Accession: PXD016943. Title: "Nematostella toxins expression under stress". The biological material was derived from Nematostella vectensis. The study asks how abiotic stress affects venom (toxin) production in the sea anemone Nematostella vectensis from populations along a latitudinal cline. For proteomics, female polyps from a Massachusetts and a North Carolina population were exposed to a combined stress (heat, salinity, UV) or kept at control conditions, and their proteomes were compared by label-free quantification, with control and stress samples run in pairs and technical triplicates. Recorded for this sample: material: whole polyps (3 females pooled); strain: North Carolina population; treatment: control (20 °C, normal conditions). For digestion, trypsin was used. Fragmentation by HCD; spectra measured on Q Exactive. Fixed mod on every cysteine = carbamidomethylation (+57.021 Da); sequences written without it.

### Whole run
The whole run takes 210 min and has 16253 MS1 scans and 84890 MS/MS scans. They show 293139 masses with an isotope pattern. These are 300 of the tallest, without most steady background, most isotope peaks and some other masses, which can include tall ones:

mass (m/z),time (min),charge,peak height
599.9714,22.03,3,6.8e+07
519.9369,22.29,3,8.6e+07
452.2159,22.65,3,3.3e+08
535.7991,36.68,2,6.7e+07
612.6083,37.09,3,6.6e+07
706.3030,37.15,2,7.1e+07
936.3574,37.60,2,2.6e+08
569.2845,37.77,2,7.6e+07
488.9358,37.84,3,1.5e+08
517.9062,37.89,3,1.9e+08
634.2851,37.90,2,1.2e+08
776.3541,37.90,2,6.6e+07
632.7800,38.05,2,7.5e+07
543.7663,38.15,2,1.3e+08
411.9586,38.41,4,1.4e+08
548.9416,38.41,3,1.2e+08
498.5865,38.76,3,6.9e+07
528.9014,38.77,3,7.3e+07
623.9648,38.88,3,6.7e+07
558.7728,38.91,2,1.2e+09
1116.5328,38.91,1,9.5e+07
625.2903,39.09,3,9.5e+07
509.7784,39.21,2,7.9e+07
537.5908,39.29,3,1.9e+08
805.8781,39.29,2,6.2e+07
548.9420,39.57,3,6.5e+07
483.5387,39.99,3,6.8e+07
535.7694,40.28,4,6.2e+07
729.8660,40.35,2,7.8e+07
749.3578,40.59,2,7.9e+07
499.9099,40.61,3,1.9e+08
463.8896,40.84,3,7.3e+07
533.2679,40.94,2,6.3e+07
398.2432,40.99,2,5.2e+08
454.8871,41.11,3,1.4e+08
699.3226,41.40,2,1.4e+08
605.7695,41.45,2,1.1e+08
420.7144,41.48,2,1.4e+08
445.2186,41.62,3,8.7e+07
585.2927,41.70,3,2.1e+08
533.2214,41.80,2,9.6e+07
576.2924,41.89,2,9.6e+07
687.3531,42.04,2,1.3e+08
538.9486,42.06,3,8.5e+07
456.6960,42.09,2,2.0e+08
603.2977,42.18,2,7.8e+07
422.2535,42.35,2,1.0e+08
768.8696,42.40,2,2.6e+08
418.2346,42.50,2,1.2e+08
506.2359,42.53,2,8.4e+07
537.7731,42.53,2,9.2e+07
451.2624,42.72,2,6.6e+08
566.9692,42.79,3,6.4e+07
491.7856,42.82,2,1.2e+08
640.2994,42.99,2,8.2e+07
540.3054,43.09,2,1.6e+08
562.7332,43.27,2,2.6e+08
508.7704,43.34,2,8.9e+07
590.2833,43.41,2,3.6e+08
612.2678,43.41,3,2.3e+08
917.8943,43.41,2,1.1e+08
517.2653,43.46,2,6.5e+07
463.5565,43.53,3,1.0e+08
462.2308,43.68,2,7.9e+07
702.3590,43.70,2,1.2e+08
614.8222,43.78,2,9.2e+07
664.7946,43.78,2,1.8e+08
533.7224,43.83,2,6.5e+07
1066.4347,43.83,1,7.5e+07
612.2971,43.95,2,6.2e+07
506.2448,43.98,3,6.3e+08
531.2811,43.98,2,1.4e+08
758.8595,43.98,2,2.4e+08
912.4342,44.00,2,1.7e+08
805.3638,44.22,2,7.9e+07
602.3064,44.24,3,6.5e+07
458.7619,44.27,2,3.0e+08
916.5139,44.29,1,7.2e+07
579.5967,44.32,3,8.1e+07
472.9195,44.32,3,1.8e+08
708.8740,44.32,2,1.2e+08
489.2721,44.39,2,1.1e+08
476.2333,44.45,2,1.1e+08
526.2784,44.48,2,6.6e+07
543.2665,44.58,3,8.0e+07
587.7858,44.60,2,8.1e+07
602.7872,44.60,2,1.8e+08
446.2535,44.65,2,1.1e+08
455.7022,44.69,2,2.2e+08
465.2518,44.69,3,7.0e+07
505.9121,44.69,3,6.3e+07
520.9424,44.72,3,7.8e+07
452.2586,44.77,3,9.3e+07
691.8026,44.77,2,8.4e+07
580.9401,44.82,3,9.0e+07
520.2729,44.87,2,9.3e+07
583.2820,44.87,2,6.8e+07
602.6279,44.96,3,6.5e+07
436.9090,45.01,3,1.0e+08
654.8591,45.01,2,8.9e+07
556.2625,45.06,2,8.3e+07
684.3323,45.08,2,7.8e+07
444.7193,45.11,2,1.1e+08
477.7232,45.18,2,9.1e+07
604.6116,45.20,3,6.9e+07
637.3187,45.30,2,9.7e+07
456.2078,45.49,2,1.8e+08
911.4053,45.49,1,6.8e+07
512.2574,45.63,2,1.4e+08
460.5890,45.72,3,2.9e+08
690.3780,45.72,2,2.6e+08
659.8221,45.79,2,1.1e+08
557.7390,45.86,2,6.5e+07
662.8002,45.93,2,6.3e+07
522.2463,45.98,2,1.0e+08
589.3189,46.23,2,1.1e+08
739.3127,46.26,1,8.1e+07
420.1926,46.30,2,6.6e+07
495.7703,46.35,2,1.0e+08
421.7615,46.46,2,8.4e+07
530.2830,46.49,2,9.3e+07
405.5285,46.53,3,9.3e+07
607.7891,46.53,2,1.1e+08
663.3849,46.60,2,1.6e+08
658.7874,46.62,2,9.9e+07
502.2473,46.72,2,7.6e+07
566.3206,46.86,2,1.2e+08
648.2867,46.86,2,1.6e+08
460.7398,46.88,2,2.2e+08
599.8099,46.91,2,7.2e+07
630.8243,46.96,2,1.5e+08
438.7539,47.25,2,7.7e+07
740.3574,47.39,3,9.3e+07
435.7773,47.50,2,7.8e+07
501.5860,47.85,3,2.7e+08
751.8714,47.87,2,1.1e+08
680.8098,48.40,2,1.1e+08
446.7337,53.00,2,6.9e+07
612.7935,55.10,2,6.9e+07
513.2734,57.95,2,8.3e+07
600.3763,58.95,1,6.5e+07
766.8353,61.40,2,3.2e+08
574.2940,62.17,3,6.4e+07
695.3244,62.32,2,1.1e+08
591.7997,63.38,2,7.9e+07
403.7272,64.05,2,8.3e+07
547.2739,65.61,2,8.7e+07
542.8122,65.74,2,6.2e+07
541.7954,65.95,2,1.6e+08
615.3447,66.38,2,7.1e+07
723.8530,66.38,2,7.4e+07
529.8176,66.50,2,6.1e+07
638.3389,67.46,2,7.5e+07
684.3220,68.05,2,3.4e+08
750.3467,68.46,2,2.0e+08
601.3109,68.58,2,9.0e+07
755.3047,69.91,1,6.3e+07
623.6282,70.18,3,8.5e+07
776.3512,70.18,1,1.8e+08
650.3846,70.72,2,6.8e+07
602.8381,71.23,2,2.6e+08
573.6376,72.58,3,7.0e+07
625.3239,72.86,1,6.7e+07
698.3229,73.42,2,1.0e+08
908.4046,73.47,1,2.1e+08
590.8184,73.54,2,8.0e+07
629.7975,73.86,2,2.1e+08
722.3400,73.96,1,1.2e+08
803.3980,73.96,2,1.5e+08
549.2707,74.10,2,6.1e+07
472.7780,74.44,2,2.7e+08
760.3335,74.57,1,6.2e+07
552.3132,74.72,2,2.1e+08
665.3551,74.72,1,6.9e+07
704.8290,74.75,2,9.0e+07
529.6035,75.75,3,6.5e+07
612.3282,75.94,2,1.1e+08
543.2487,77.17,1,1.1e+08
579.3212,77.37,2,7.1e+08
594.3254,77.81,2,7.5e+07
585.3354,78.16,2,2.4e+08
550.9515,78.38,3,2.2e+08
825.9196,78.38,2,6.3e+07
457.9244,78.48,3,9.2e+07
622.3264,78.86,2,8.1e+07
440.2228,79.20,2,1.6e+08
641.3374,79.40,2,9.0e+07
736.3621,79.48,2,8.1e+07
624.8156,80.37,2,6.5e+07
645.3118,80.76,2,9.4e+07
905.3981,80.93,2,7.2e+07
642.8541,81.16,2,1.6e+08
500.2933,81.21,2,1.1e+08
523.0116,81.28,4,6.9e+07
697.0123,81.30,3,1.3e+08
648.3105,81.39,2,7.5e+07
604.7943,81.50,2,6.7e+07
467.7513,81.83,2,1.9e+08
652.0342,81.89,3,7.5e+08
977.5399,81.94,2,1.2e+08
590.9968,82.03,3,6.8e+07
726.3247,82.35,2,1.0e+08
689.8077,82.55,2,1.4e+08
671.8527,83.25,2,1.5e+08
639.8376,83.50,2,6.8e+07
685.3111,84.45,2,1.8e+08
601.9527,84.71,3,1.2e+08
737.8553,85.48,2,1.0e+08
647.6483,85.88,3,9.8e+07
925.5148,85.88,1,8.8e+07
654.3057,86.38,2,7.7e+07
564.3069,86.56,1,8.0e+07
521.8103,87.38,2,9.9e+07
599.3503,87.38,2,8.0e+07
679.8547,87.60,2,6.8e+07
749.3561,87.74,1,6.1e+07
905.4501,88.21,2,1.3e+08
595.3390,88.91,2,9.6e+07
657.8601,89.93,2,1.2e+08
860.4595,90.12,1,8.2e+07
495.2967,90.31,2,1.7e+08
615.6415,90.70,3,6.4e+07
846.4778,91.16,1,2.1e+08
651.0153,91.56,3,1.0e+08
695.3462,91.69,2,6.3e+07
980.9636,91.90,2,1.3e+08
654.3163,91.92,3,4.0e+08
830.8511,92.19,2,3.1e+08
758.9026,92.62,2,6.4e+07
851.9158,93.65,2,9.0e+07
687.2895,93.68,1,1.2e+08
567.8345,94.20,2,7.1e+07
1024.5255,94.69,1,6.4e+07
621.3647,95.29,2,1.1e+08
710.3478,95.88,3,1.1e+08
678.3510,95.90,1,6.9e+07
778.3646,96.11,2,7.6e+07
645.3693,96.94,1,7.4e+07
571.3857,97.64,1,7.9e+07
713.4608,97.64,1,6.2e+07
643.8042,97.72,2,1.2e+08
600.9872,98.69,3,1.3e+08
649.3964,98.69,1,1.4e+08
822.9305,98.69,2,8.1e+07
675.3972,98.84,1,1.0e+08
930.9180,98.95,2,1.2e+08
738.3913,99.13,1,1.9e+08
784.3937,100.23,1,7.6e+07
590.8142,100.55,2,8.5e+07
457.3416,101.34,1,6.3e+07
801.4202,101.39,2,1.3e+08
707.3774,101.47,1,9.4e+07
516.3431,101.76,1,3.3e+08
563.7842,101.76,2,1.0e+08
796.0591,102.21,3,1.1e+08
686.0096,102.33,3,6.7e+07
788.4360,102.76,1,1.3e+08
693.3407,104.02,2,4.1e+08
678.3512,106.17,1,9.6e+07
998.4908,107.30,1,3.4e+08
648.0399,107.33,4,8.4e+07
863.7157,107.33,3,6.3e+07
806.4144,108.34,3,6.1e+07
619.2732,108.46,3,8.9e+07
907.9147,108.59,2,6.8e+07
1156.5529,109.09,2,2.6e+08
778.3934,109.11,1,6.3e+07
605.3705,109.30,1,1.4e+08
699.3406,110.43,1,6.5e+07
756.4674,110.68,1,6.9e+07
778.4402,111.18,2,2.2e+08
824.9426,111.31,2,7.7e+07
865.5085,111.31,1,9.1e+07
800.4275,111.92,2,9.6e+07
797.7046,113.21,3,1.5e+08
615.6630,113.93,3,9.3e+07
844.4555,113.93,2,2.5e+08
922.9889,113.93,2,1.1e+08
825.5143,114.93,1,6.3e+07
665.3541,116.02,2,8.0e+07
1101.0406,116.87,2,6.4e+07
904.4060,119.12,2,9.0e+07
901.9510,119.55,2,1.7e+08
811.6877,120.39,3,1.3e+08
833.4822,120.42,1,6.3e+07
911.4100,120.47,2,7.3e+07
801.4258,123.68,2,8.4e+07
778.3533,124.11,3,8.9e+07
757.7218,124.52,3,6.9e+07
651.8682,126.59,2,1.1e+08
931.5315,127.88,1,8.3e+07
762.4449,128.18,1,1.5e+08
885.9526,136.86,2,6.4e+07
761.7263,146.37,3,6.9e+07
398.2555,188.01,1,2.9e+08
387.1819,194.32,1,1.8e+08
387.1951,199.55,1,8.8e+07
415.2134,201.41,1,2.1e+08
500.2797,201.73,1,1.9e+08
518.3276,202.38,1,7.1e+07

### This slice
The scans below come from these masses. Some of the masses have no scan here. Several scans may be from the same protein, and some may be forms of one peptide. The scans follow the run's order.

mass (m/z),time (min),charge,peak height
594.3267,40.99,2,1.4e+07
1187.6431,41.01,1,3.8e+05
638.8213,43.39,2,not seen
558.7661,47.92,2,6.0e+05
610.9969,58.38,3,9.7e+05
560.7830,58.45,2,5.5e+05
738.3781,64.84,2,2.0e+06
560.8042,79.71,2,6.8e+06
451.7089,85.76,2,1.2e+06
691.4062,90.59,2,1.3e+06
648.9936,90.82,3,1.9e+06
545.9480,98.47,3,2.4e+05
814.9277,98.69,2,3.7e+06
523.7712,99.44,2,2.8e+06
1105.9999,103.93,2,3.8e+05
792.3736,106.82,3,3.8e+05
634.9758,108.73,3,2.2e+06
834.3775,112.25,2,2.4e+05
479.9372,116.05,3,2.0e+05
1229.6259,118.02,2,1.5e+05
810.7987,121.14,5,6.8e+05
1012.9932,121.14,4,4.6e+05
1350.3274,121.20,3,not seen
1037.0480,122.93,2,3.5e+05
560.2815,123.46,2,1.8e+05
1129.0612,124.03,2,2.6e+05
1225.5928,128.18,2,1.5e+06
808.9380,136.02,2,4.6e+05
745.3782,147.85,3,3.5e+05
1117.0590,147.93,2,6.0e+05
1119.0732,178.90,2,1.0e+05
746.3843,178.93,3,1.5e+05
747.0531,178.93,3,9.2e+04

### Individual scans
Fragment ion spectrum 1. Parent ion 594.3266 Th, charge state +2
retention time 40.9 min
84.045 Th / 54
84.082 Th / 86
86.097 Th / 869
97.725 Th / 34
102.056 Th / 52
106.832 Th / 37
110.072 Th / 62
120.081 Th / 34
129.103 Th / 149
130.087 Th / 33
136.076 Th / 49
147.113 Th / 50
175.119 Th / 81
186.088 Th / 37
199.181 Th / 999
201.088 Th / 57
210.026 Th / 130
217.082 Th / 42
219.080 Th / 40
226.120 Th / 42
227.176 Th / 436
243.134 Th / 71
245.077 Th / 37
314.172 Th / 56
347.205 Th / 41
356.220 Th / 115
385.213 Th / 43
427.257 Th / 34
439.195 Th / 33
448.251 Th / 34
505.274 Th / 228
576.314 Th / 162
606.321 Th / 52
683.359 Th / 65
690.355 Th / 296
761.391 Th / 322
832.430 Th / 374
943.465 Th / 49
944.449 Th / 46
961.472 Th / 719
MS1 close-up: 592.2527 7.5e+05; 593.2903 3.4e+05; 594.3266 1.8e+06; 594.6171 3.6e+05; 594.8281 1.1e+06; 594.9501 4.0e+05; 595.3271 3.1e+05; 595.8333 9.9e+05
Proposed peptide: LIEAANAGTTAR (0.99)
Peak identities:
immonium E-H2O: 84.045
immonium L/I: 86.097
immonium E: 102.056
y1: 175.119
int AN: 186.088
a2: 199.181
int EA: 201.088
b2: 227.176
int IE: 243.134
int IEA: 314.172
y3: 347.205
b3: 356.220
b4: 427.257
y4: 448.251
y5: 505.274
y6: 576.314
y7: 690.355
y8: 761.391
y9: 832.430
y10-H2O: 943.465
y10-NH3: 944.449
y10: 961.472

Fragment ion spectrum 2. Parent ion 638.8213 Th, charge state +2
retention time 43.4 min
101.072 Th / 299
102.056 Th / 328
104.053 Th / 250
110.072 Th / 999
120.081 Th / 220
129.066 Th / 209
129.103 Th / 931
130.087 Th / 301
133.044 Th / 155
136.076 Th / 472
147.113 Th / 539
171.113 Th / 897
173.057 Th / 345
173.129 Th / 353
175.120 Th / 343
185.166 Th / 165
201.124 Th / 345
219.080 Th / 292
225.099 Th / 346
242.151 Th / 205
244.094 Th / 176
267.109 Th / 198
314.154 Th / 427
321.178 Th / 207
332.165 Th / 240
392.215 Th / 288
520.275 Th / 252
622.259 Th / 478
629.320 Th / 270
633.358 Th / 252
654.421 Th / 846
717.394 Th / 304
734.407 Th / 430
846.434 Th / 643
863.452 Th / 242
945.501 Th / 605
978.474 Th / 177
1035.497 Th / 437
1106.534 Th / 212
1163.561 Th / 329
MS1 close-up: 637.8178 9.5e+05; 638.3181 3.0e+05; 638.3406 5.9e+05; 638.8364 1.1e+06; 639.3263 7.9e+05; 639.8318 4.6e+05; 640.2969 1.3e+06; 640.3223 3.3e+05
Proposed peptide: LGAGDETLQASSK (0.90)
Peak identities:
immonium Q: 101.072
immonium E: 102.056
y1-H2O: 129.103
y1-NH3: 130.087
y1: 147.113
b2: 171.113
b3: 242.151
int AGD: 244.094
y3: 321.178
y4: 392.215
y5: 520.275
y6: 633.358
y7: 734.407
y8: 863.452
y9: 978.474
y10: 1035.497
y11: 1106.534
y12: 1163.561

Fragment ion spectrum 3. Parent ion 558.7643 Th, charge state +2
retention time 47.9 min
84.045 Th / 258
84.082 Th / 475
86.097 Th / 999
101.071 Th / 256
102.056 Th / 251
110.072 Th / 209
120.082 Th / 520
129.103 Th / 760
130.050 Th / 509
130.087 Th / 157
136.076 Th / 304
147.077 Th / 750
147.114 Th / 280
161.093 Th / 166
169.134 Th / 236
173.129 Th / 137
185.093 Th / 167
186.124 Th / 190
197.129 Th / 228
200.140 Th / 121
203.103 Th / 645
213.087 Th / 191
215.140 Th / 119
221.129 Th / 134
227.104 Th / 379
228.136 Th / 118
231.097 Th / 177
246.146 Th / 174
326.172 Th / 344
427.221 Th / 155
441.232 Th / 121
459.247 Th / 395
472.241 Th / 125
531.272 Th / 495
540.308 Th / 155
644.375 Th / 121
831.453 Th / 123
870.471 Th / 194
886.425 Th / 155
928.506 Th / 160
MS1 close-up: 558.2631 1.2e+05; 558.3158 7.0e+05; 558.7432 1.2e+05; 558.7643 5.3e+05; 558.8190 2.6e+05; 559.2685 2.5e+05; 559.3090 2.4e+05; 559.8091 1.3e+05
Proposed peptide: not identified

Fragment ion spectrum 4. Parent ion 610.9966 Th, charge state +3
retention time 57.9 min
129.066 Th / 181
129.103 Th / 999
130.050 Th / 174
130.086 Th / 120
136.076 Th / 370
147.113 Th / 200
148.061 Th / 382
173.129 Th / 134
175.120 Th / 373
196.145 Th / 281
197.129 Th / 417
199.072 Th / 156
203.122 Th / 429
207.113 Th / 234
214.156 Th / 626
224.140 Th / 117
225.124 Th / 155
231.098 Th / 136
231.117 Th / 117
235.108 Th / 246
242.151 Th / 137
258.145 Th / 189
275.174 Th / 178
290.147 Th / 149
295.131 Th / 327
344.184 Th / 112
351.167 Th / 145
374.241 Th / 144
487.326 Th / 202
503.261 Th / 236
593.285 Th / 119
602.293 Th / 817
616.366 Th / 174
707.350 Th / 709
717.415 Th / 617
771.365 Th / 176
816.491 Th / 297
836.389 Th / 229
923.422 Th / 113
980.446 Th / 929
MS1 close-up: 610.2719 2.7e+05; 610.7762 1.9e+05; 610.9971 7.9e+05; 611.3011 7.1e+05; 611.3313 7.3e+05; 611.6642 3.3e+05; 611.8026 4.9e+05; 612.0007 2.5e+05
Proposed peptide: MVKPGAENSTVTELVQK (0.99)
Peak identities:
y1-H2O: 129.103
y1-NH3: 130.086
y1: 147.113
a2: 203.122
b2: 231.117
y2-NH3: 258.145
y2: 275.174
int TEL: 344.184
y3: 374.241
y4: 487.326
y5: 616.366
y6: 717.415
y7: 816.491
Probably co-isolated: QIGSEGFNVDR [z=2] - y1 175.120, b2 242.151, y2 290.147, y4 503.261, y6 707.350, y7 836.389, y8 923.422, y9 980.446

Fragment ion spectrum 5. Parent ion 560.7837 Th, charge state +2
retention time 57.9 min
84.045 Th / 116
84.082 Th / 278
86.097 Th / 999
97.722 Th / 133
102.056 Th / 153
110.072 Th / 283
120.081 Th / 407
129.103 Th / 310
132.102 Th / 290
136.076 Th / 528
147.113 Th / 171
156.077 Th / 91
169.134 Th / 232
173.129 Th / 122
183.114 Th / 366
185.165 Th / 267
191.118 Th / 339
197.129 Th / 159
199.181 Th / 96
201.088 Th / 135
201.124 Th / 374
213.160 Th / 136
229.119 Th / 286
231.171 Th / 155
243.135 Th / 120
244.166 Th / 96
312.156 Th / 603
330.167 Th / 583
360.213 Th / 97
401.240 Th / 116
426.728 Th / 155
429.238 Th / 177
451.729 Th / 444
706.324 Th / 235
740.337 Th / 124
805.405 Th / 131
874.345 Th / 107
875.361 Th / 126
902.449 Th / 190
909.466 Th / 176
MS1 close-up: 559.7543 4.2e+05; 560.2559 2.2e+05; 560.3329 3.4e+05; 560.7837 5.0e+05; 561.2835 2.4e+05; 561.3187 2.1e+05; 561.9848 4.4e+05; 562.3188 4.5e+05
Proposed peptide: AFPVDESVEK (0.90)
Peak identities:
immonium E-H2O: 84.045
immonium K-NH3: 84.082
immonium E: 102.056
immonium F: 120.081
y1-H2O: 129.103
y1: 147.113
a2: 191.118
y8 2+: 451.729
y6: 706.324
y7: 805.405
y8: 902.449

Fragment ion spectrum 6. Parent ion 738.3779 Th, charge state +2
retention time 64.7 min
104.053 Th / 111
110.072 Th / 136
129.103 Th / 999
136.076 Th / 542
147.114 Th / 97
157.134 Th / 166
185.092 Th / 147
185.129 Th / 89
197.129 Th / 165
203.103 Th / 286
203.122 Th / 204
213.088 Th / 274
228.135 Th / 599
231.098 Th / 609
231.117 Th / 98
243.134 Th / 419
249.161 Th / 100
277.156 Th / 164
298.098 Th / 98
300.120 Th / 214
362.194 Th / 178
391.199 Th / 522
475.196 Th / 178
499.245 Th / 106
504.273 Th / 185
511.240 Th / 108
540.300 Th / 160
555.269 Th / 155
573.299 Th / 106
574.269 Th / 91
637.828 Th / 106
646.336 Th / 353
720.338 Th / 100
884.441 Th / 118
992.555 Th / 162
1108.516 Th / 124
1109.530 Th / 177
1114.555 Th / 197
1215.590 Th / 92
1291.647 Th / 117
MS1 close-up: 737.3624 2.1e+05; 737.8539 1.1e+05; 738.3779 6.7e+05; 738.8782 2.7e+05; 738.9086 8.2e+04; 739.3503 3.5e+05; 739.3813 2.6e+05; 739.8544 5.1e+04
Proposed peptide: MVKPGAENSTVTEL (0.60)
Peak identities:
immonium M: 104.053
a2: 203.122
b2: 231.117
y2-H2O: 243.134
y3: 362.194
b10-H2O 2+: 499.245
b11: 1114.555
b12: 1215.590

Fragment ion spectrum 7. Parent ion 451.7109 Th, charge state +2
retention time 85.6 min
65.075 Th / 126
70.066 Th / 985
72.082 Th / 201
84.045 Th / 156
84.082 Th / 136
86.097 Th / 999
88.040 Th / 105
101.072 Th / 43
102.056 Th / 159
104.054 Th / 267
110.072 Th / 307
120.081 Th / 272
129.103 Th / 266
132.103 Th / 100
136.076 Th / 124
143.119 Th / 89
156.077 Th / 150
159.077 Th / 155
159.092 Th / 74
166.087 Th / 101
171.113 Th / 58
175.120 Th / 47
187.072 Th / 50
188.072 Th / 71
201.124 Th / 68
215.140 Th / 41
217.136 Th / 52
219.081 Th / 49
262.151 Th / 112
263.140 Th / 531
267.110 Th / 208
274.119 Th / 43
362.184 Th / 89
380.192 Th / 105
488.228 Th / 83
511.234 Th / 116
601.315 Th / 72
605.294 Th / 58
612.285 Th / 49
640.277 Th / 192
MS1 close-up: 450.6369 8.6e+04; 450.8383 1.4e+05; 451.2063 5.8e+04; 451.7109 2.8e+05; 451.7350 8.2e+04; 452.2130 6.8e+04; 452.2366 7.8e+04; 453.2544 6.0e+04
Proposed peptide: HELMEPF (0.95)
Peak identities:
immonium P: 70.066
immonium E-H2O: 84.045
immonium L/I: 86.097
immonium E: 102.056
immonium M: 104.054
immonium H: 110.072
immonium F: 120.081
y1: 166.087
y2: 263.140
b2: 267.110
b3-H2O: 362.184
b3: 380.192
b4: 511.234
a5: 612.285
b5: 640.277

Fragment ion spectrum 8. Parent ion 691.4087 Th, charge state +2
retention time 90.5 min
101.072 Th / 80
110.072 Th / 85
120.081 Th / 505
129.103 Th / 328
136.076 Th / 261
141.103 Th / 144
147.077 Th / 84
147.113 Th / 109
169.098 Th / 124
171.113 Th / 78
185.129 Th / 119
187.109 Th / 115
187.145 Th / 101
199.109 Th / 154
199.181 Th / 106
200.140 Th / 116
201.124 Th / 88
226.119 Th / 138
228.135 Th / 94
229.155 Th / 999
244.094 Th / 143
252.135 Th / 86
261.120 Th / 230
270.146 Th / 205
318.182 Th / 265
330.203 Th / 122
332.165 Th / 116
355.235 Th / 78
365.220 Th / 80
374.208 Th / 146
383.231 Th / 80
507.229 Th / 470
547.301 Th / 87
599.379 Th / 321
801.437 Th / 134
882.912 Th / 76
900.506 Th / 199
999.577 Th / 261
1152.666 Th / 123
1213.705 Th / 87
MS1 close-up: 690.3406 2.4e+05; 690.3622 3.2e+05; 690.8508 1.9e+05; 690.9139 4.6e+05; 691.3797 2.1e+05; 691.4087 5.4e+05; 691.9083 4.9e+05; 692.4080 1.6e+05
Proposed peptide: APTIVVSDPEIIK (0.99)
Peak identities:
y1-H2O: 129.103
a2: 141.103
y1: 147.113
b2: 169.098
b3-H2O: 252.135
b3: 270.146
a4: 355.235
b4-H2O: 365.220
b4: 383.231
y5: 599.379
y7: 801.437
y8: 900.506
y9: 999.577
y11: 1213.705

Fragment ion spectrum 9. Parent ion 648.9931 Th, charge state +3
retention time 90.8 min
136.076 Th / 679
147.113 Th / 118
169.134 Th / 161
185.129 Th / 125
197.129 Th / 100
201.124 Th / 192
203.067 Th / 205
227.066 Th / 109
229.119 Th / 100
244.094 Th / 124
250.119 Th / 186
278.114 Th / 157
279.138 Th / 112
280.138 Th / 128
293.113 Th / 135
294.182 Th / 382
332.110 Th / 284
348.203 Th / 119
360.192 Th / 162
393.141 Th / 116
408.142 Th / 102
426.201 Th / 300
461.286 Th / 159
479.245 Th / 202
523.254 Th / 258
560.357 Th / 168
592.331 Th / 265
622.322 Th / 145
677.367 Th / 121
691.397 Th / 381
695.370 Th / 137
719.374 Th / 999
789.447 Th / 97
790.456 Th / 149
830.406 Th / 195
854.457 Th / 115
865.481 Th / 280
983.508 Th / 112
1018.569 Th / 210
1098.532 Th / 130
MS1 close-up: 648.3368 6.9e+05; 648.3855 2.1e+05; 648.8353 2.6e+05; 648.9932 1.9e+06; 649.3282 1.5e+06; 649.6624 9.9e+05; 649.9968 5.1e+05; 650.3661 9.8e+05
Proposed peptide: MPIHIVYEDQPVNDFK (0.99)
Peak identities:
immonium Y: 136.076
y1: 147.113
int PV-CO: 169.134
int PV: 197.129
int DQ: 244.094
int YE: 293.113
y2: 294.182
int PIH: 348.203
y6 2+: 360.192
int YED: 408.142
int PVND: 426.201
int PIHI: 461.286
b4: 479.245
y4: 523.254
int PIHIV: 560.357
b5: 592.331
y5: 622.322
b6: 691.397
y6: 719.374
y7-NH3: 830.406
b7: 854.457
b8: 983.508
b9: 1098.532

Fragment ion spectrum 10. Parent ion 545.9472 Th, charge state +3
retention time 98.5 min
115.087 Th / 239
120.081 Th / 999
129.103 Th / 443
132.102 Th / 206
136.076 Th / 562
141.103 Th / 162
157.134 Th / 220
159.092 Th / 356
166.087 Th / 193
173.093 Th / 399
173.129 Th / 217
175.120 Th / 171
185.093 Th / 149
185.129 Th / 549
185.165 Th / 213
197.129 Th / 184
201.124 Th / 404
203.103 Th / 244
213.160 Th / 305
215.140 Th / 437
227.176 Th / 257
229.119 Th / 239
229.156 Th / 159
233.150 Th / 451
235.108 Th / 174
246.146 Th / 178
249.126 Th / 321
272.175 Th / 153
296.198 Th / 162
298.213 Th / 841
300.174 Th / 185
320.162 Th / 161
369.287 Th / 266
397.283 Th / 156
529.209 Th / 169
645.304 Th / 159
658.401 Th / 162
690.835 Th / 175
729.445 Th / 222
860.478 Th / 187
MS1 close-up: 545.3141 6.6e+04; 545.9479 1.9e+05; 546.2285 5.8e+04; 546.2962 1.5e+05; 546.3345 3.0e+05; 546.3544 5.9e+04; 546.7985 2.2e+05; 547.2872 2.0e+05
Proposed peptide: AAIDFEEMAAGLNKR (0.90)
Peak identities:
a2: 115.087
immonium F: 120.081
y1: 175.120
y6: 658.401
y12 2+: 690.835
y7: 729.445
y8: 860.478

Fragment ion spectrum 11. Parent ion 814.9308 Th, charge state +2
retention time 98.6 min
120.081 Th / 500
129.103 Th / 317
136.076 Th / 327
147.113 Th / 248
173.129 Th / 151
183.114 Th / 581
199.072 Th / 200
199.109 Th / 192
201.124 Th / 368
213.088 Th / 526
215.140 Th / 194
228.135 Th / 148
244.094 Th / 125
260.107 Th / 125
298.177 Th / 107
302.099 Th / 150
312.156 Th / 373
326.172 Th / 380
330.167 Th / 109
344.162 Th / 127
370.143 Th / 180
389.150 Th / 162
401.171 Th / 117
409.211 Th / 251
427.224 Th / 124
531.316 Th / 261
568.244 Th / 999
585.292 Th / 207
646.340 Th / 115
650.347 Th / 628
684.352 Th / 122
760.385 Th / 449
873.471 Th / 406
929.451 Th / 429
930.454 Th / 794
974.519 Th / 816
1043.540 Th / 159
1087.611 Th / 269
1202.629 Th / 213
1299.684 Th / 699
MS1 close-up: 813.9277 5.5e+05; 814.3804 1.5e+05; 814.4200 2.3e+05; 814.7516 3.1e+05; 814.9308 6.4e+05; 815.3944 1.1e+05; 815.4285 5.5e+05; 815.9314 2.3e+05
Proposed peptide: LSEPDITLNDGDLVK (0.99)
Peak identities:
y1-H2O: 129.103
y1: 147.113
a2: 173.129
b2-H2O: 183.114
b2: 201.124
int PD: 213.088
int IT: 215.140
int LN: 228.135
b3-H2O: 312.156
int PDI: 326.172
b3: 330.167
int DGDL: 401.171
b4-H2O: 409.211
b4: 427.224
y5: 531.316
y6: 646.340
y12 2+: 650.347
y7: 760.385
y8: 873.471
y9: 974.519
y10: 1087.611
y11: 1202.629
y12: 1299.684

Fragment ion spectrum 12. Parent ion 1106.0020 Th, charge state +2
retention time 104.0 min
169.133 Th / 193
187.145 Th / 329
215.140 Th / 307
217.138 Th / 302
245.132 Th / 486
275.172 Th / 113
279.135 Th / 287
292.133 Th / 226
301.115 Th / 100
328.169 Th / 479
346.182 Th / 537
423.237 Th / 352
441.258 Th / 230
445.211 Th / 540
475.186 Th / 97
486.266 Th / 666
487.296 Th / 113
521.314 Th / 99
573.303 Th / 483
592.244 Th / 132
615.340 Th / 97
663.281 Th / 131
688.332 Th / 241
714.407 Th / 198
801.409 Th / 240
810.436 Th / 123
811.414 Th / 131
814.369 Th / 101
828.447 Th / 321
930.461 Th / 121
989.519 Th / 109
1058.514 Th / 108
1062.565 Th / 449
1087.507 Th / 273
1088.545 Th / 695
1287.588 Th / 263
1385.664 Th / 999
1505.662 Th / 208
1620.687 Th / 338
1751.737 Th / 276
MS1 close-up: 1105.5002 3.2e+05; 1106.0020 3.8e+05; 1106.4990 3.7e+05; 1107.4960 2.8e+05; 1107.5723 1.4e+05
Proposed peptide: LMTIMDSMNDQELDSPNGAK at M+1 (0.99)
Peak identities:
int TI-CO: 187.145
int TI: 215.140
a2: 217.138
b2: 245.132
y3: 275.172
b3-H2O: 328.169
b3: 346.182
b4-H2O: 441.258
y5: 486.266
y6: 573.303
y7: 688.332
y8: 801.409
y9: 930.461
y10: 1058.514
y12: 1287.588
y14: 1505.662
y15: 1620.687
y16: 1751.737

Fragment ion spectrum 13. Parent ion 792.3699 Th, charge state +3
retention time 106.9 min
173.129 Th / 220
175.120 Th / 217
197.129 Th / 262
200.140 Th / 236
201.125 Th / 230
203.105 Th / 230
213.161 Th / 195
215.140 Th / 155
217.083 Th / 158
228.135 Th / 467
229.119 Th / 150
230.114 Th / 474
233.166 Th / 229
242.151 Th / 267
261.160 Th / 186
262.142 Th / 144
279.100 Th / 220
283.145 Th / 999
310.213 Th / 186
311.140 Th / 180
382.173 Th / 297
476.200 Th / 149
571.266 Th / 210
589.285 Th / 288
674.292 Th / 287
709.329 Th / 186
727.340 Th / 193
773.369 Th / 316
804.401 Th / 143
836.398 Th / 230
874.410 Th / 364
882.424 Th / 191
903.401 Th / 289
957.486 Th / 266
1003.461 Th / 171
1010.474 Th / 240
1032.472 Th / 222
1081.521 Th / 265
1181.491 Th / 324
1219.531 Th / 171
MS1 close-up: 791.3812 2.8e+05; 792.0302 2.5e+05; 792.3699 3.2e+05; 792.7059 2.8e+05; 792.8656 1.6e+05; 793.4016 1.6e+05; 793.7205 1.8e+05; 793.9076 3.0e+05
Proposed peptide: ENRGDMSLYDLAQNTEYLDK (0.90)
Peak identities:
y2: 262.142
y10-NH3 2+: 589.285
y7: 882.424
b8: 903.401
y8: 1010.474
y9: 1081.521
b10: 1181.491

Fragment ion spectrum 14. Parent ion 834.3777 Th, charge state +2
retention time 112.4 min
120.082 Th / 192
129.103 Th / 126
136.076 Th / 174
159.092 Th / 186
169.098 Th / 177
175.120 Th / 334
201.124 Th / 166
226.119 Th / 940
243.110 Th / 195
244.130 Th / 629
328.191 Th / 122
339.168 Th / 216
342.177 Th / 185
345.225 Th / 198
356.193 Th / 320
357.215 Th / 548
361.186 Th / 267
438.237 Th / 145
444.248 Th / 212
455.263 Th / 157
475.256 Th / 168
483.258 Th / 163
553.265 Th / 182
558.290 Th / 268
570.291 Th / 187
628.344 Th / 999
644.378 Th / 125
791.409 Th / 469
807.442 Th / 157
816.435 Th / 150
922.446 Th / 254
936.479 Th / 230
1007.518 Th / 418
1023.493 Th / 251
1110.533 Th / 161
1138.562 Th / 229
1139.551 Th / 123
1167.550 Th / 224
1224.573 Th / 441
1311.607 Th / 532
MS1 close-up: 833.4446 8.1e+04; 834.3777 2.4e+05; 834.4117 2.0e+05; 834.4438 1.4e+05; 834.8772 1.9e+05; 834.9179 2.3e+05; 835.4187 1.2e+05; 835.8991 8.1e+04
Proposed peptide: MDDPAMAEYALDGLR (0.99)
Peak identities:
immonium Y: 136.076
y1: 175.120
y3: 345.225
y6: 644.378
y7: 807.442
y8: 936.479
y9: 1007.518
y10: 1138.562

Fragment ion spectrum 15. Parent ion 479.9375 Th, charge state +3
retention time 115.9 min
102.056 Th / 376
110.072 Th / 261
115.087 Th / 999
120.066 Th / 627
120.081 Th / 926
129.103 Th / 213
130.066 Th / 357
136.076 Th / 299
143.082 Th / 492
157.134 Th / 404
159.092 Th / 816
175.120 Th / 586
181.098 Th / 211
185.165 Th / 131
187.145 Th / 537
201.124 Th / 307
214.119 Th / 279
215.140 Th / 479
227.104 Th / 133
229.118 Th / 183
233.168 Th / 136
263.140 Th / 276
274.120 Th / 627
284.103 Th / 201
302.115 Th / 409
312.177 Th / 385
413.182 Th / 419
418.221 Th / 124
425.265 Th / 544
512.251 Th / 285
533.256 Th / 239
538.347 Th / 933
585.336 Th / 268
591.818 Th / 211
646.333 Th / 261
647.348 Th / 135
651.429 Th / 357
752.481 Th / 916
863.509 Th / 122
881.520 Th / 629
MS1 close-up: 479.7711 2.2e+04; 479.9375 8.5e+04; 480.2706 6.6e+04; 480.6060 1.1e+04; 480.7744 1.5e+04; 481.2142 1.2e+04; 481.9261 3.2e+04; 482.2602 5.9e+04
Proposed peptide: AAIDWETILLHR (0.99)
Peak identities:
immonium E: 102.056
immonium H: 110.072
a2: 115.087
b2: 143.082
immonium W: 159.092
y1: 175.120
int TI-CO: 187.145
int ID-CO: 201.124
int TI: 215.140
int ID: 229.118
int DW-CO: 274.120
int DW: 302.115
y2: 312.177
y3: 425.265
y4: 538.347
y9 2+: 591.818
y5: 651.429
y6: 752.481
y7-H2O: 863.509
y7: 881.520

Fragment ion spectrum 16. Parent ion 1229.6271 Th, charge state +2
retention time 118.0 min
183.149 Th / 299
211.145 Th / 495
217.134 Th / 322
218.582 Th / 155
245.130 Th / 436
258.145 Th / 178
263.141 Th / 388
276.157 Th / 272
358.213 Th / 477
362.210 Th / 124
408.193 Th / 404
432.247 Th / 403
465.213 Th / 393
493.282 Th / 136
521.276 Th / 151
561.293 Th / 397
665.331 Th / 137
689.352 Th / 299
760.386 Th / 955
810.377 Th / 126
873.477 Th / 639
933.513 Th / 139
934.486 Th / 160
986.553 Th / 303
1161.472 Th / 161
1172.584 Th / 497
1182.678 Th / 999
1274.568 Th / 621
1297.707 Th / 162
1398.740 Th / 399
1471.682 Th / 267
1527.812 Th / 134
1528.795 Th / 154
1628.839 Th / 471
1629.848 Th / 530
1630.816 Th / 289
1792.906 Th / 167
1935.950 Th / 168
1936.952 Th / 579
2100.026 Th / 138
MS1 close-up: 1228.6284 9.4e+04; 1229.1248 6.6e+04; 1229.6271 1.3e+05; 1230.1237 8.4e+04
Proposed peptide: IPFYGSYTETDPVIIAQEGVEK at M+2 (0.99)
Peak identities:
a2: 183.149
b2: 211.145
int PF-CO: 217.134
int PF: 245.130
y2-H2O: 258.145
y2: 276.157
b3: 358.213
int PFY: 408.193
y4: 432.247
int PFYG: 465.213
a4: 493.282
b4: 521.276
y5: 561.293
b6: 665.331
y6: 689.352
y7: 760.386
b7-H2O: 810.377
y8: 873.477
y9: 986.553
y11: 1182.678
b11: 1274.568
y12: 1297.707
y13: 1398.740
y14: 1527.812
y15: 1628.839
y15 13C: 1629.848
y18: 1935.950
y18 13C: 1936.952

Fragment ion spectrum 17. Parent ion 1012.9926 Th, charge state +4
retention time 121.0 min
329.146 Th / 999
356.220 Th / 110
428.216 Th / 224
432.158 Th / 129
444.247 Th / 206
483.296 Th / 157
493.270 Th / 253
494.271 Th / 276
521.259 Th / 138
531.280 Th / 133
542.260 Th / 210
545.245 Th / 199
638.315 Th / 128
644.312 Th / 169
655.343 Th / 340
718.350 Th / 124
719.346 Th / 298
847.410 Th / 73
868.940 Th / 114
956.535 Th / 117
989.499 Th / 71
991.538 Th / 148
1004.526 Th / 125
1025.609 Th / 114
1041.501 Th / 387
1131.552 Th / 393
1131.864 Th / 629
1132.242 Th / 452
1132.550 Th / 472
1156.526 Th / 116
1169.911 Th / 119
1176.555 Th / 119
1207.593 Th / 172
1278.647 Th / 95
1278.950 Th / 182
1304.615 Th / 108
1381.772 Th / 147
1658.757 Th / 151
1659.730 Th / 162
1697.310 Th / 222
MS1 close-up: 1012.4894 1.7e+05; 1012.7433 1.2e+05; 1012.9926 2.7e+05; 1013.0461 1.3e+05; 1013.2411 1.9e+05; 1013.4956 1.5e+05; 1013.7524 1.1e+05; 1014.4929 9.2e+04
Proposed peptide: NVDVNIPVYVLHRDPDLWENPEEFDPEHFSPEAK at M+2 (0.50); NVDVNIPVYVLHRDPDLWEN(deam)PEEFDPEHFSPEAK at M+1 (0.35)
Either deamidation, or the instrument picked a heavier isotope.
Peak identities for the leading candidate:
b3: 329.146
b4: 428.216
y4: 444.247
y9 2+: 521.259
y5: 531.280
b5: 542.260
b6-NH3: 638.315
b6: 655.343
y9: 1041.501
y28 3+: 1131.552
y10: 1156.526
y14: 1658.757

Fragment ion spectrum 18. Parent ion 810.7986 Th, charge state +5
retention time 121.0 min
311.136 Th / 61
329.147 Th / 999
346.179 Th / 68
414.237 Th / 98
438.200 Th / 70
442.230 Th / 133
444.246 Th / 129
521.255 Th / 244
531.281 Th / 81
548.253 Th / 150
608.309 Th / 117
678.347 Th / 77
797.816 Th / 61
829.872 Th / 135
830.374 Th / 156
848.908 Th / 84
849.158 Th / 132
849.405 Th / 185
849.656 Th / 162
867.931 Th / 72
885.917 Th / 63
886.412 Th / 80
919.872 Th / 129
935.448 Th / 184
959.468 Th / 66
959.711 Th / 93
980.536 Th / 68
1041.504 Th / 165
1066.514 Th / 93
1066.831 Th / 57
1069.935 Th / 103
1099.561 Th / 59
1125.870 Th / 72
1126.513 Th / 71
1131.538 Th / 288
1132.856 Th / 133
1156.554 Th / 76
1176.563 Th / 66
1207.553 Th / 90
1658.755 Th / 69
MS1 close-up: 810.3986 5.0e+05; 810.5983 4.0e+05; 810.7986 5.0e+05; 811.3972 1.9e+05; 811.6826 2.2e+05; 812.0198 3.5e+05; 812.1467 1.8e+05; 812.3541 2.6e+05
Proposed peptide: NVDVNIPVYVLHRDPDLWENPEEFDPEHFSPEAK at M+3 (0.55)
Peak identities:
b3-H2O: 311.136
b3: 329.147
int DVNI: 442.230
y4: 444.246
y9 2+: 521.255
y5: 531.281
y6: 678.347
y14 2+: 829.872
y14 2+ 13C: 830.374
y9: 1041.504
y28 3+: 1131.538
y14: 1658.755

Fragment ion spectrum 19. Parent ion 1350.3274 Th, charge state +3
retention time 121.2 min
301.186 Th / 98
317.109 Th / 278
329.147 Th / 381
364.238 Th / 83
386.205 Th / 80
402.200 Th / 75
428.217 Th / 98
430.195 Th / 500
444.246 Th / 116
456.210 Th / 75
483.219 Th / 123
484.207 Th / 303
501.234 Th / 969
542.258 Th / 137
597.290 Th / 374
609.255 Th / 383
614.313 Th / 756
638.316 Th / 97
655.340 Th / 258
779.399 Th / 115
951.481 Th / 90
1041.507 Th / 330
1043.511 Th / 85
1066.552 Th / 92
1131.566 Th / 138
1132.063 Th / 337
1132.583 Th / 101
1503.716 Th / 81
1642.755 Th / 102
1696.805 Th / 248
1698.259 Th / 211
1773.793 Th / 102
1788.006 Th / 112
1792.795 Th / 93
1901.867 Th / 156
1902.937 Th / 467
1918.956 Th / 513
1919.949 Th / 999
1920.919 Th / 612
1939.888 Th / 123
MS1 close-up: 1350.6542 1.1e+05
Proposed peptide: NVDVNIPVYVLHRDPDLWENPEEFDPEHFSPEAK at M+2 (0.60)
Peak identities:
b3: 329.147
b4: 428.217
y4: 444.246
b5: 542.258
b6-NH3: 638.316
b6: 655.340
y9: 1041.507
b25 2+: 1503.716
y28 2+: 1696.805

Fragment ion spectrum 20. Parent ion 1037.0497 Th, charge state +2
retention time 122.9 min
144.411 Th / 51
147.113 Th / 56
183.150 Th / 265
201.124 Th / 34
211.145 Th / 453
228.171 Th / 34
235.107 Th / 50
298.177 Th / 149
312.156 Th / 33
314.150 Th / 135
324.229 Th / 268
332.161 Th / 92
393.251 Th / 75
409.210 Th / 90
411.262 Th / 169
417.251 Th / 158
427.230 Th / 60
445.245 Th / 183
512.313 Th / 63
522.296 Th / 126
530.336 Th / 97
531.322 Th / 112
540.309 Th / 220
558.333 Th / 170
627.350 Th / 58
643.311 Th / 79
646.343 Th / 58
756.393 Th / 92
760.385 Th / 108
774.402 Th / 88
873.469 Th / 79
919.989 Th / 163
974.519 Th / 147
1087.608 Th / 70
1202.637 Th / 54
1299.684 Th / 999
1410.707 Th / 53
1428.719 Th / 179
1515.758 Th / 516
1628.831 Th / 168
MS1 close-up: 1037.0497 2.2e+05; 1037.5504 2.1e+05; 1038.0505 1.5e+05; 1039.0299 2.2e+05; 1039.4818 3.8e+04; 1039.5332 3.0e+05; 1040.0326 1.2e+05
Against scan 11, the neutral mass is about 444.24 Da heavier. Shared peaks include that scan's y5, y6, y7, y8, y9, y10, y11 and y12. Shifted by that mass: scan 11's b3 to 774.402 (b7 here).
Proposed peptide: FSPLLSEPDITLNDGDLVK (0.99)
Peak identities:
y1: 147.113
int PL-CO: 183.150
int LS: 201.124
int PL: 211.145
y2-H2O: 228.171
b2: 235.107
int SPL: 298.177
b3-H2O: 314.150
int PLL: 324.229
b3: 332.161
int SPLL: 411.262
a4: 417.251
b4-H2O: 427.230
b4: 445.245
a5: 530.336
y5: 531.322
b5: 558.333
b6-H2O: 627.350
y6: 646.343
b7-H2O: 756.393
y7: 760.385
b7: 774.402
y8: 873.469
y17 2+: 919.989
y9: 974.519
y10: 1087.608
y11: 1202.637
y12: 1299.684
b13-NH3: 1410.707
y13: 1428.719
y14: 1515.758
y15: 1628.831

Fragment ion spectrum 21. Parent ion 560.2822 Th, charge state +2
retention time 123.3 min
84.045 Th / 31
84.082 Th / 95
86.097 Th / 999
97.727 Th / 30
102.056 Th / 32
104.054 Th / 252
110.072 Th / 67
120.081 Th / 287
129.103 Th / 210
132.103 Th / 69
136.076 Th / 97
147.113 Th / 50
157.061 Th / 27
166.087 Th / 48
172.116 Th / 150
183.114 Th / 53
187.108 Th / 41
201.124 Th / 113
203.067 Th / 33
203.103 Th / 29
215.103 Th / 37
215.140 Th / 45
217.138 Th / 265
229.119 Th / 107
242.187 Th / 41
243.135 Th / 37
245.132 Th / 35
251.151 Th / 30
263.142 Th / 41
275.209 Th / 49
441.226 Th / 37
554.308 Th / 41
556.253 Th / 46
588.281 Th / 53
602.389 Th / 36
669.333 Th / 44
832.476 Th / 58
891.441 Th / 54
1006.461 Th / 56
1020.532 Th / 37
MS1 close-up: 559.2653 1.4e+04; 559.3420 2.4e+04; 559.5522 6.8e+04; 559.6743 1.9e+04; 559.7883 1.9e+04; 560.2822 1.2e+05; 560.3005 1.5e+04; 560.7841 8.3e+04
Proposed peptide: IDFGVHIDGF (0.80)
Peak identities:
immonium L/I: 86.097
immonium H: 110.072
immonium F: 120.081
y1: 166.087
a2: 201.124
b2: 229.119
int HI: 251.151
int FGVH: 441.226
y5: 588.281
b6: 669.333
y8: 891.441
y9: 1006.461

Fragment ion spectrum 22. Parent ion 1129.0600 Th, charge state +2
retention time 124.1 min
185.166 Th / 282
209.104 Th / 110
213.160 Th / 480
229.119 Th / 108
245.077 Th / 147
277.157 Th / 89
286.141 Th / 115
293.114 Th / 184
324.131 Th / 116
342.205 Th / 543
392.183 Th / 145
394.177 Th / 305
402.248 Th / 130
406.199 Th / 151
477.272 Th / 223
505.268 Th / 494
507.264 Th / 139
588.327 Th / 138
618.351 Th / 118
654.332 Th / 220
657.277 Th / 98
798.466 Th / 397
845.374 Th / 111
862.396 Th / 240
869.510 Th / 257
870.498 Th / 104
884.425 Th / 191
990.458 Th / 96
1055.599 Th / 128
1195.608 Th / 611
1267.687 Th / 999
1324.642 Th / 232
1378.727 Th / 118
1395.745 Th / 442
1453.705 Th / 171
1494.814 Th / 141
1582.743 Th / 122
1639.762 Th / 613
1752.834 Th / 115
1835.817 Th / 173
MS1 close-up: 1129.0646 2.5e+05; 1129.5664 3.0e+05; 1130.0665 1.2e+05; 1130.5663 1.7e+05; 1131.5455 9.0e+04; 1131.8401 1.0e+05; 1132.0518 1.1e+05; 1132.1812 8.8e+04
Proposed peptide: IVEYIGEEEPTLTEFICSK (0.99)
Peak identities:
a2: 185.166
b2: 213.160
int VE: 229.119
int YI: 277.157
int EY: 293.114
b3: 342.205
int VEY: 392.183
y3: 394.177
int EYI: 406.199
a4: 477.272
b4: 505.268
y4: 507.264
b5: 618.351
y5: 654.332
y7: 884.425
y10: 1195.608
y11: 1324.642
y12: 1453.705
y13: 1582.743
y14: 1639.762
y15: 1752.834

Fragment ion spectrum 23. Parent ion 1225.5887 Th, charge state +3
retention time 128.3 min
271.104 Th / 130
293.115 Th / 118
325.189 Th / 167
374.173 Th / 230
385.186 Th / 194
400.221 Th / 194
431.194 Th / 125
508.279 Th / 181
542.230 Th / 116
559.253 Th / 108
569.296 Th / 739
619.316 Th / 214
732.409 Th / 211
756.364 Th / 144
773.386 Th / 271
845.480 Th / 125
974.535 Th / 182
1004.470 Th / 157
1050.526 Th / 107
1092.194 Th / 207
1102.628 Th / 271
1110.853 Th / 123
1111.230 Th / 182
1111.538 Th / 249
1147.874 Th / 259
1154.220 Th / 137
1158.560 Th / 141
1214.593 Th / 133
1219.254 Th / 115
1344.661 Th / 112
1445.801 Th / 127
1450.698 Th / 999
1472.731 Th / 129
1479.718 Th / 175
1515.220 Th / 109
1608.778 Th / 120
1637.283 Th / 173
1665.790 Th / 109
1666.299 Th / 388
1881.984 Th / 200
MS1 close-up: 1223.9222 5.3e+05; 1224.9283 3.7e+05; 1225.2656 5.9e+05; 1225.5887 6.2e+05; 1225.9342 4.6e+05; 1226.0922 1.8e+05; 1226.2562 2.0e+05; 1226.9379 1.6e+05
Proposed peptide: ITQGPFEPDMIQSEHCIEDETIKEILAQSASR at M+2 (0.90)
Peak identities:
b3-H2O: 325.189
int PFE: 374.173
b4: 400.221
int GPFE: 431.194
y6: 619.316
y7: 732.409
b7-NH3: 756.364
b7: 773.386
y8: 845.480
y9: 974.535
y18 2+: 1050.526
y10: 1102.628
y20 2+: 1158.560
parent-NH3 3+: 1219.254
y23 2+: 1344.661
y13: 1445.801
y25 2+: 1450.698
y26 2+: 1515.220
y28 2+: 1637.283
y29 2+: 1665.790
y29 2+ 13C: 1666.299

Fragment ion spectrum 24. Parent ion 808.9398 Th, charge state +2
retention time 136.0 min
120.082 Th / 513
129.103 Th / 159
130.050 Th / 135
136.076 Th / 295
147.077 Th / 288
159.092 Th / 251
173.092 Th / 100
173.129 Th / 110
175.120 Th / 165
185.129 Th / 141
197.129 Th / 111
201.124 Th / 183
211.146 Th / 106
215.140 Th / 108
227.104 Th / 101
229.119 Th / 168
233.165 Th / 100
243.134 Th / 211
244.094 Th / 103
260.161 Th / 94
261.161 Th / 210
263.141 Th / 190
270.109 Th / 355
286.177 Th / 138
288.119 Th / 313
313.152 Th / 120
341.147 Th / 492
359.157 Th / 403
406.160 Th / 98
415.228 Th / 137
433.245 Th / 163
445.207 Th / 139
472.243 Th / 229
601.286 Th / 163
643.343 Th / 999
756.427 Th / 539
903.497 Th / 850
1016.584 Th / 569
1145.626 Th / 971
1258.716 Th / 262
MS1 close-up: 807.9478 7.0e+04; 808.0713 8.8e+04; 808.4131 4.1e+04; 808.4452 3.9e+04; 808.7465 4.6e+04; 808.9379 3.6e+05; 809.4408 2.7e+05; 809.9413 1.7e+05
Proposed peptide: ADTAIELFLPELER (0.99)
Peak identities:
immonium F: 120.082
int TA: 173.092
y1: 175.120
int AI: 185.129
int LP: 211.146
int IE-CO: 215.140
int PE: 227.104
int LF-CO: 233.165
int IE: 243.134
int LF: 261.161
b3-H2O: 270.109
int TAI: 286.177
b3: 288.119
b4-H2O: 341.147
b4: 359.157
b5: 472.243
b6: 601.286
y5: 643.343
y6: 756.427
y7: 903.497
y8: 1016.584
y9: 1145.626
y10: 1258.716

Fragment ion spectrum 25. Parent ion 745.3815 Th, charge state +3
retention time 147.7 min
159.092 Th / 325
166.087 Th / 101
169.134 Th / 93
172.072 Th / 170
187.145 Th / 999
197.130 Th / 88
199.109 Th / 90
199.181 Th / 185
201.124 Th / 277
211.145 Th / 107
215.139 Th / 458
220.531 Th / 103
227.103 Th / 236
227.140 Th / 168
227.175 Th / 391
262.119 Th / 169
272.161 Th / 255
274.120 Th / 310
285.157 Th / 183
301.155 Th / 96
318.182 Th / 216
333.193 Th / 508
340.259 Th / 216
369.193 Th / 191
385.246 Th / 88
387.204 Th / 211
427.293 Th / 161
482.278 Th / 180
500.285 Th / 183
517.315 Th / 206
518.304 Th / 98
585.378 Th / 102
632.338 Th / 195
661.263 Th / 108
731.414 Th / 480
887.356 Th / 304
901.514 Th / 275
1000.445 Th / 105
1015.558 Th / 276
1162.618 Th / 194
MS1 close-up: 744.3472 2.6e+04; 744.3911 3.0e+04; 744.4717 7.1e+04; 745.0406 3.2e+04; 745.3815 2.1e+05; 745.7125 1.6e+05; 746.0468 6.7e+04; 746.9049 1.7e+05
Proposed peptide: TLGGGDCPELAFNGIVDAIWK at M+1 (0.90)
Peak identities:
immonium W: 159.092
int NG: 172.072
a2: 187.145
b2-H2O: 197.130
int PE-CO: 199.109
b2: 215.139
int PE: 227.103
int FN: 262.119
b3: 272.161
int NGI: 285.157
y2: 333.193
y4-NH3: 500.285
y4: 517.315
y5: 632.338
b7: 661.263
y6: 731.414
b9: 887.356
y8: 901.514
b10: 1000.445
y9: 1015.558
y10: 1162.618

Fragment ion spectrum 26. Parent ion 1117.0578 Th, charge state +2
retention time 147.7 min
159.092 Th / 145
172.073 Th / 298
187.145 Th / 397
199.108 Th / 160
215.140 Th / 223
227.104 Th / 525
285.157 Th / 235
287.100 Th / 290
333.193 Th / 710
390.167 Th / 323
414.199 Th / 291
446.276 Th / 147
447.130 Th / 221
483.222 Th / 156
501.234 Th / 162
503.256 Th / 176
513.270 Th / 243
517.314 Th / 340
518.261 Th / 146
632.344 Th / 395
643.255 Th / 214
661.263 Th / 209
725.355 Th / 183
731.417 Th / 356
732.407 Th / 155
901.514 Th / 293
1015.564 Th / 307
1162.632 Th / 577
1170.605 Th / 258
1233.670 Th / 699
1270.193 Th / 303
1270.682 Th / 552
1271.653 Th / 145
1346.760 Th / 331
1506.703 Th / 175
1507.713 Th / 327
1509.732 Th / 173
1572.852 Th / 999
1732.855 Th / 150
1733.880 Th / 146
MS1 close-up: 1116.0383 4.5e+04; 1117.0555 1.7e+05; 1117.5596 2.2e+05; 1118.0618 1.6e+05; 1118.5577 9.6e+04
Proposed peptide: TLGGGDCPELAFNGIVDAIWK (0.99)
Peak identities:
immonium W: 159.092
int NG: 172.073
a2: 187.145
int PE-CO: 199.108
b2: 215.140
int PE: 227.104
int NGI: 285.157
int GGGD: 287.100
y2: 333.193
y3: 446.276
b6-H2O: 483.222
b6: 501.234
y4: 517.314
y5: 632.344
b7-H2O: 643.255
b7: 661.263
y6: 731.417
y8: 901.514
y9: 1015.564
y10: 1162.632
y11: 1233.670
y12: 1346.760
y14: 1572.852

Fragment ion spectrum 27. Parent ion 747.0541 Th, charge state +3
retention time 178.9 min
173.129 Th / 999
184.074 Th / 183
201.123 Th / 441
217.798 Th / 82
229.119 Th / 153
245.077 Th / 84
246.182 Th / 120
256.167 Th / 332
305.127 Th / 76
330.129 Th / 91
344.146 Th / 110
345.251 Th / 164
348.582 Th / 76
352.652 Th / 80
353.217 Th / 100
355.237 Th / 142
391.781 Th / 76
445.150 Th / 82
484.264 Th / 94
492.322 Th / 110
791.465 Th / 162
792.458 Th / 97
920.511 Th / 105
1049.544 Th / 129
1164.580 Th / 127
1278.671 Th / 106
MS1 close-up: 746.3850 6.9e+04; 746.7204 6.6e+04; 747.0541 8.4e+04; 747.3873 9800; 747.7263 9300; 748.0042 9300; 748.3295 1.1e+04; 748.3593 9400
Proposed peptide: SILDDVSMVLDEEAEVFVVK at M+2 (0.90)
Peak identities:
y3 2+: 173.129
b2: 201.123
int LD: 229.119
int DE: 245.077
y2: 246.182
int DDV: 330.129
int LDD: 344.146
y3: 345.251
y4: 492.322
y7: 791.465
y8: 920.511
y9: 1049.544
y10: 1164.580

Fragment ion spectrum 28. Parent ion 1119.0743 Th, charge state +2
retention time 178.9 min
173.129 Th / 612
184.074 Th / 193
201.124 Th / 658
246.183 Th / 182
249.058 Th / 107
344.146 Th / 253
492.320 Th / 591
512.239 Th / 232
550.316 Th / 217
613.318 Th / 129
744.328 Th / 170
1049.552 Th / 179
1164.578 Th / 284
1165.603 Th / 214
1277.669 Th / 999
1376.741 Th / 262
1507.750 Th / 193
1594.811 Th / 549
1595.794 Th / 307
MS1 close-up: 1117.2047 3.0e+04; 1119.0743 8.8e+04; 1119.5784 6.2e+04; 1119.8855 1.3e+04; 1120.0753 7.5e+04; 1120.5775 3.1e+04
Proposed peptide: SILDDVSMVLDEEAEVFVVK (0.90)
Peak identities:
a2: 173.129
b2: 201.124
y2: 246.183
int LDD: 344.146
y4: 492.320
y9: 1049.552
y10: 1164.578
y11: 1277.669
y12: 1376.741
y14: 1594.811

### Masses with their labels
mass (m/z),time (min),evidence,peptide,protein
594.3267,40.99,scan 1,LIEAANAGTTAR,Peptidase M24 domain-containing protein (A7SKM1)
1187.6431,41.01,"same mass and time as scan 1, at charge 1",LIEAANAGTTAR,Peptidase M24 domain-containing protein (A7SKM1)
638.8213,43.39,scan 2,LGAGDETLQASSK,TOG domain-containing protein (A7SAH1)
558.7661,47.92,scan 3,no label,-
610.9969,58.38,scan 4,MVKPGAENSTVTELVQK,Peptidase M24 domain-containing protein (A7SKM1)
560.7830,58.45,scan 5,AFPVDESVEK,Hemicentin-1-like von Willebrand factor A domain-containing protein (A7S664)
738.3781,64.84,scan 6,MVKPGAENSTVTEL (uncertain),"Peptidase M24 domain-containing protein (A7SKM1), if the peptide is right"
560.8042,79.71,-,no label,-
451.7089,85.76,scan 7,HELMEPF,Peptidase M24 domain-containing protein (A7SKM1)
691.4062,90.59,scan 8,APTIVVSDPEIIK,Cytochrome P450 (A7T162)
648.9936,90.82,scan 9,MPIHIVYEDQPVNDFK,Uncharacterized protein (A7RTM3)
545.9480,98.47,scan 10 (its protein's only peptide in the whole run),AAIDFEEMAAGLNKR,Signal recognition particle 54 kDa protein (A7RGP5) (rests on one peptide)
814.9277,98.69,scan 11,LSEPDITLNDGDLVK,Peptidase M24 domain-containing protein (A7SKM1)
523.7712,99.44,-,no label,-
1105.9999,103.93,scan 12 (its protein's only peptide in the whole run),LMTIMDSMNDQELDSPNGAK at M+1,Signal recognition particle 54 kDa protein (A7RGP5) (rests on one peptide)
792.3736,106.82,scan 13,ENRGDMSLYDLAQNTEYLDK,Cytochrome P450 (A7T162)
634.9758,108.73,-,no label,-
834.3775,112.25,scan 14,MDDPAMAEYALDGLR,TOG domain-containing protein (A7SAH1)
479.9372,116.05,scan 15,AAIDWETILLHR,Uncharacterized protein (A7RTM3)
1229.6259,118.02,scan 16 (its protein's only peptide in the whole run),IPFYGSYTETDPVIIAQEGVEK at M+2,Signal recognition particle 54 kDa protein (A7RGP5) (rests on one peptide)
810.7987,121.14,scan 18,NVDVNIPVYVLHRDPDLWENPEEFDPEHFSPEAK at M+3 (uncertain),"Cytochrome P450 (A7T162), if the peptide is right"
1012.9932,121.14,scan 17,NVDVNIPVYVLHRDPDLWENPEEFDPEHFSPEAK at M+2 (uncertain),Cytochrome P450 (A7T162)
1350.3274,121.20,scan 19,NVDVNIPVYVLHRDPDLWENPEEFDPEHFSPEAK at M+2 (uncertain),"Cytochrome P450 (A7T162), if the peptide is right"
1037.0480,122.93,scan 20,FSPLLSEPDITLNDGDLVK,Peptidase M24 domain-containing protein (A7SKM1)
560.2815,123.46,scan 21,IDFGVHIDGF (uncertain),"Peptidase M24 domain-containing protein (A7SKM1), if the peptide is right"
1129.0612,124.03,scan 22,IVEYIGEEEPTLTEFICSK,PWI domain-containing protein (A7SW43)
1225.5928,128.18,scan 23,ITQGPFEPDMIQSEHCIEDETIKEILAQSASR at M+2,Peptidase M24 domain-containing protein (A7SKM1)
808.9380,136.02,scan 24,ADTAIELFLPELER,TOG domain-containing protein (A7SAH1)
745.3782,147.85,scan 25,TLGGGDCPELAFNGIVDAIWK at M+1,Hemicentin-1-like von Willebrand factor A domain-containing protein (A7S664)
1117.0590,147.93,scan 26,TLGGGDCPELAFNGIVDAIWK,Hemicentin-1-like von Willebrand factor A domain-containing protein (A7S664)
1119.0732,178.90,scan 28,SILDDVSMVLDEEAEVFVVK,PWI domain-containing protein (A7SW43)
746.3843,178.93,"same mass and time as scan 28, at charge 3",SILDDVSMVLDEEAEVFVVK,PWI domain-containing protein (A7SW43)
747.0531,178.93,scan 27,SILDDVSMVLDEEAEVFVVK at M+2,PWI domain-containing protein (A7SW43)

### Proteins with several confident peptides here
- Scans 1, 4, 7, 11, 20 and 23: 6 peptides of Peptidase M24 domain-containing protein (NEMVEDRAFT_v1g171629, A7SKM1). These scans cover residues 39-50, 93-111, 160-176, 302-308 and 336-367 of its 397 residues. Scans 6 and 21 may belong here too.
- Scans 2, 14 and 24: 3 peptides of TOG domain-containing protein (NEMVEDRAFT_v1g168356, A7SAH1). These scans cover residues 466-479, 708-722 and 1277-1289 of its 1330 residues.
- Scans 5, 25 and 26: 2 peptides of Hemicentin-1-like von Willebrand factor A domain-containing protein (NEMVEDRAFT_v1g207416, A7S664). These scans cover residues 617-637 and 757-766 of its 1040 residues.
- Scans 8, 13 and 17: 3 peptides of Cytochrome P450 (NEMVEDRAFT_v1g176140, A7T162). These scans cover residues 73-85, 326-345 and 378-411 of its 481 residues. Scans 18 and 19 may belong here too.
- Scans 9 and 15: 2 peptides of Uncharacterized protein (NEMVEDRAFT_v1g201975, A7RTM3). These scans cover residues 87-102 and 130-141 of its 155 residues.
- Scans 10, 12 and 16: 3 peptides of Signal recognition particle 54 kDa protein (NEMVEDRAFT_v1g238119, A7RGP5). These scans cover residues 58-72, 157-178 and 375-394 of its 498 residues.
- Scans 22, 27 and 28: 2 peptides of PWI domain-containing protein (NEMVEDRAFT_v1g134867, A7SW43). These scans cover residues 13-31 and 40-59 of its 77 residues.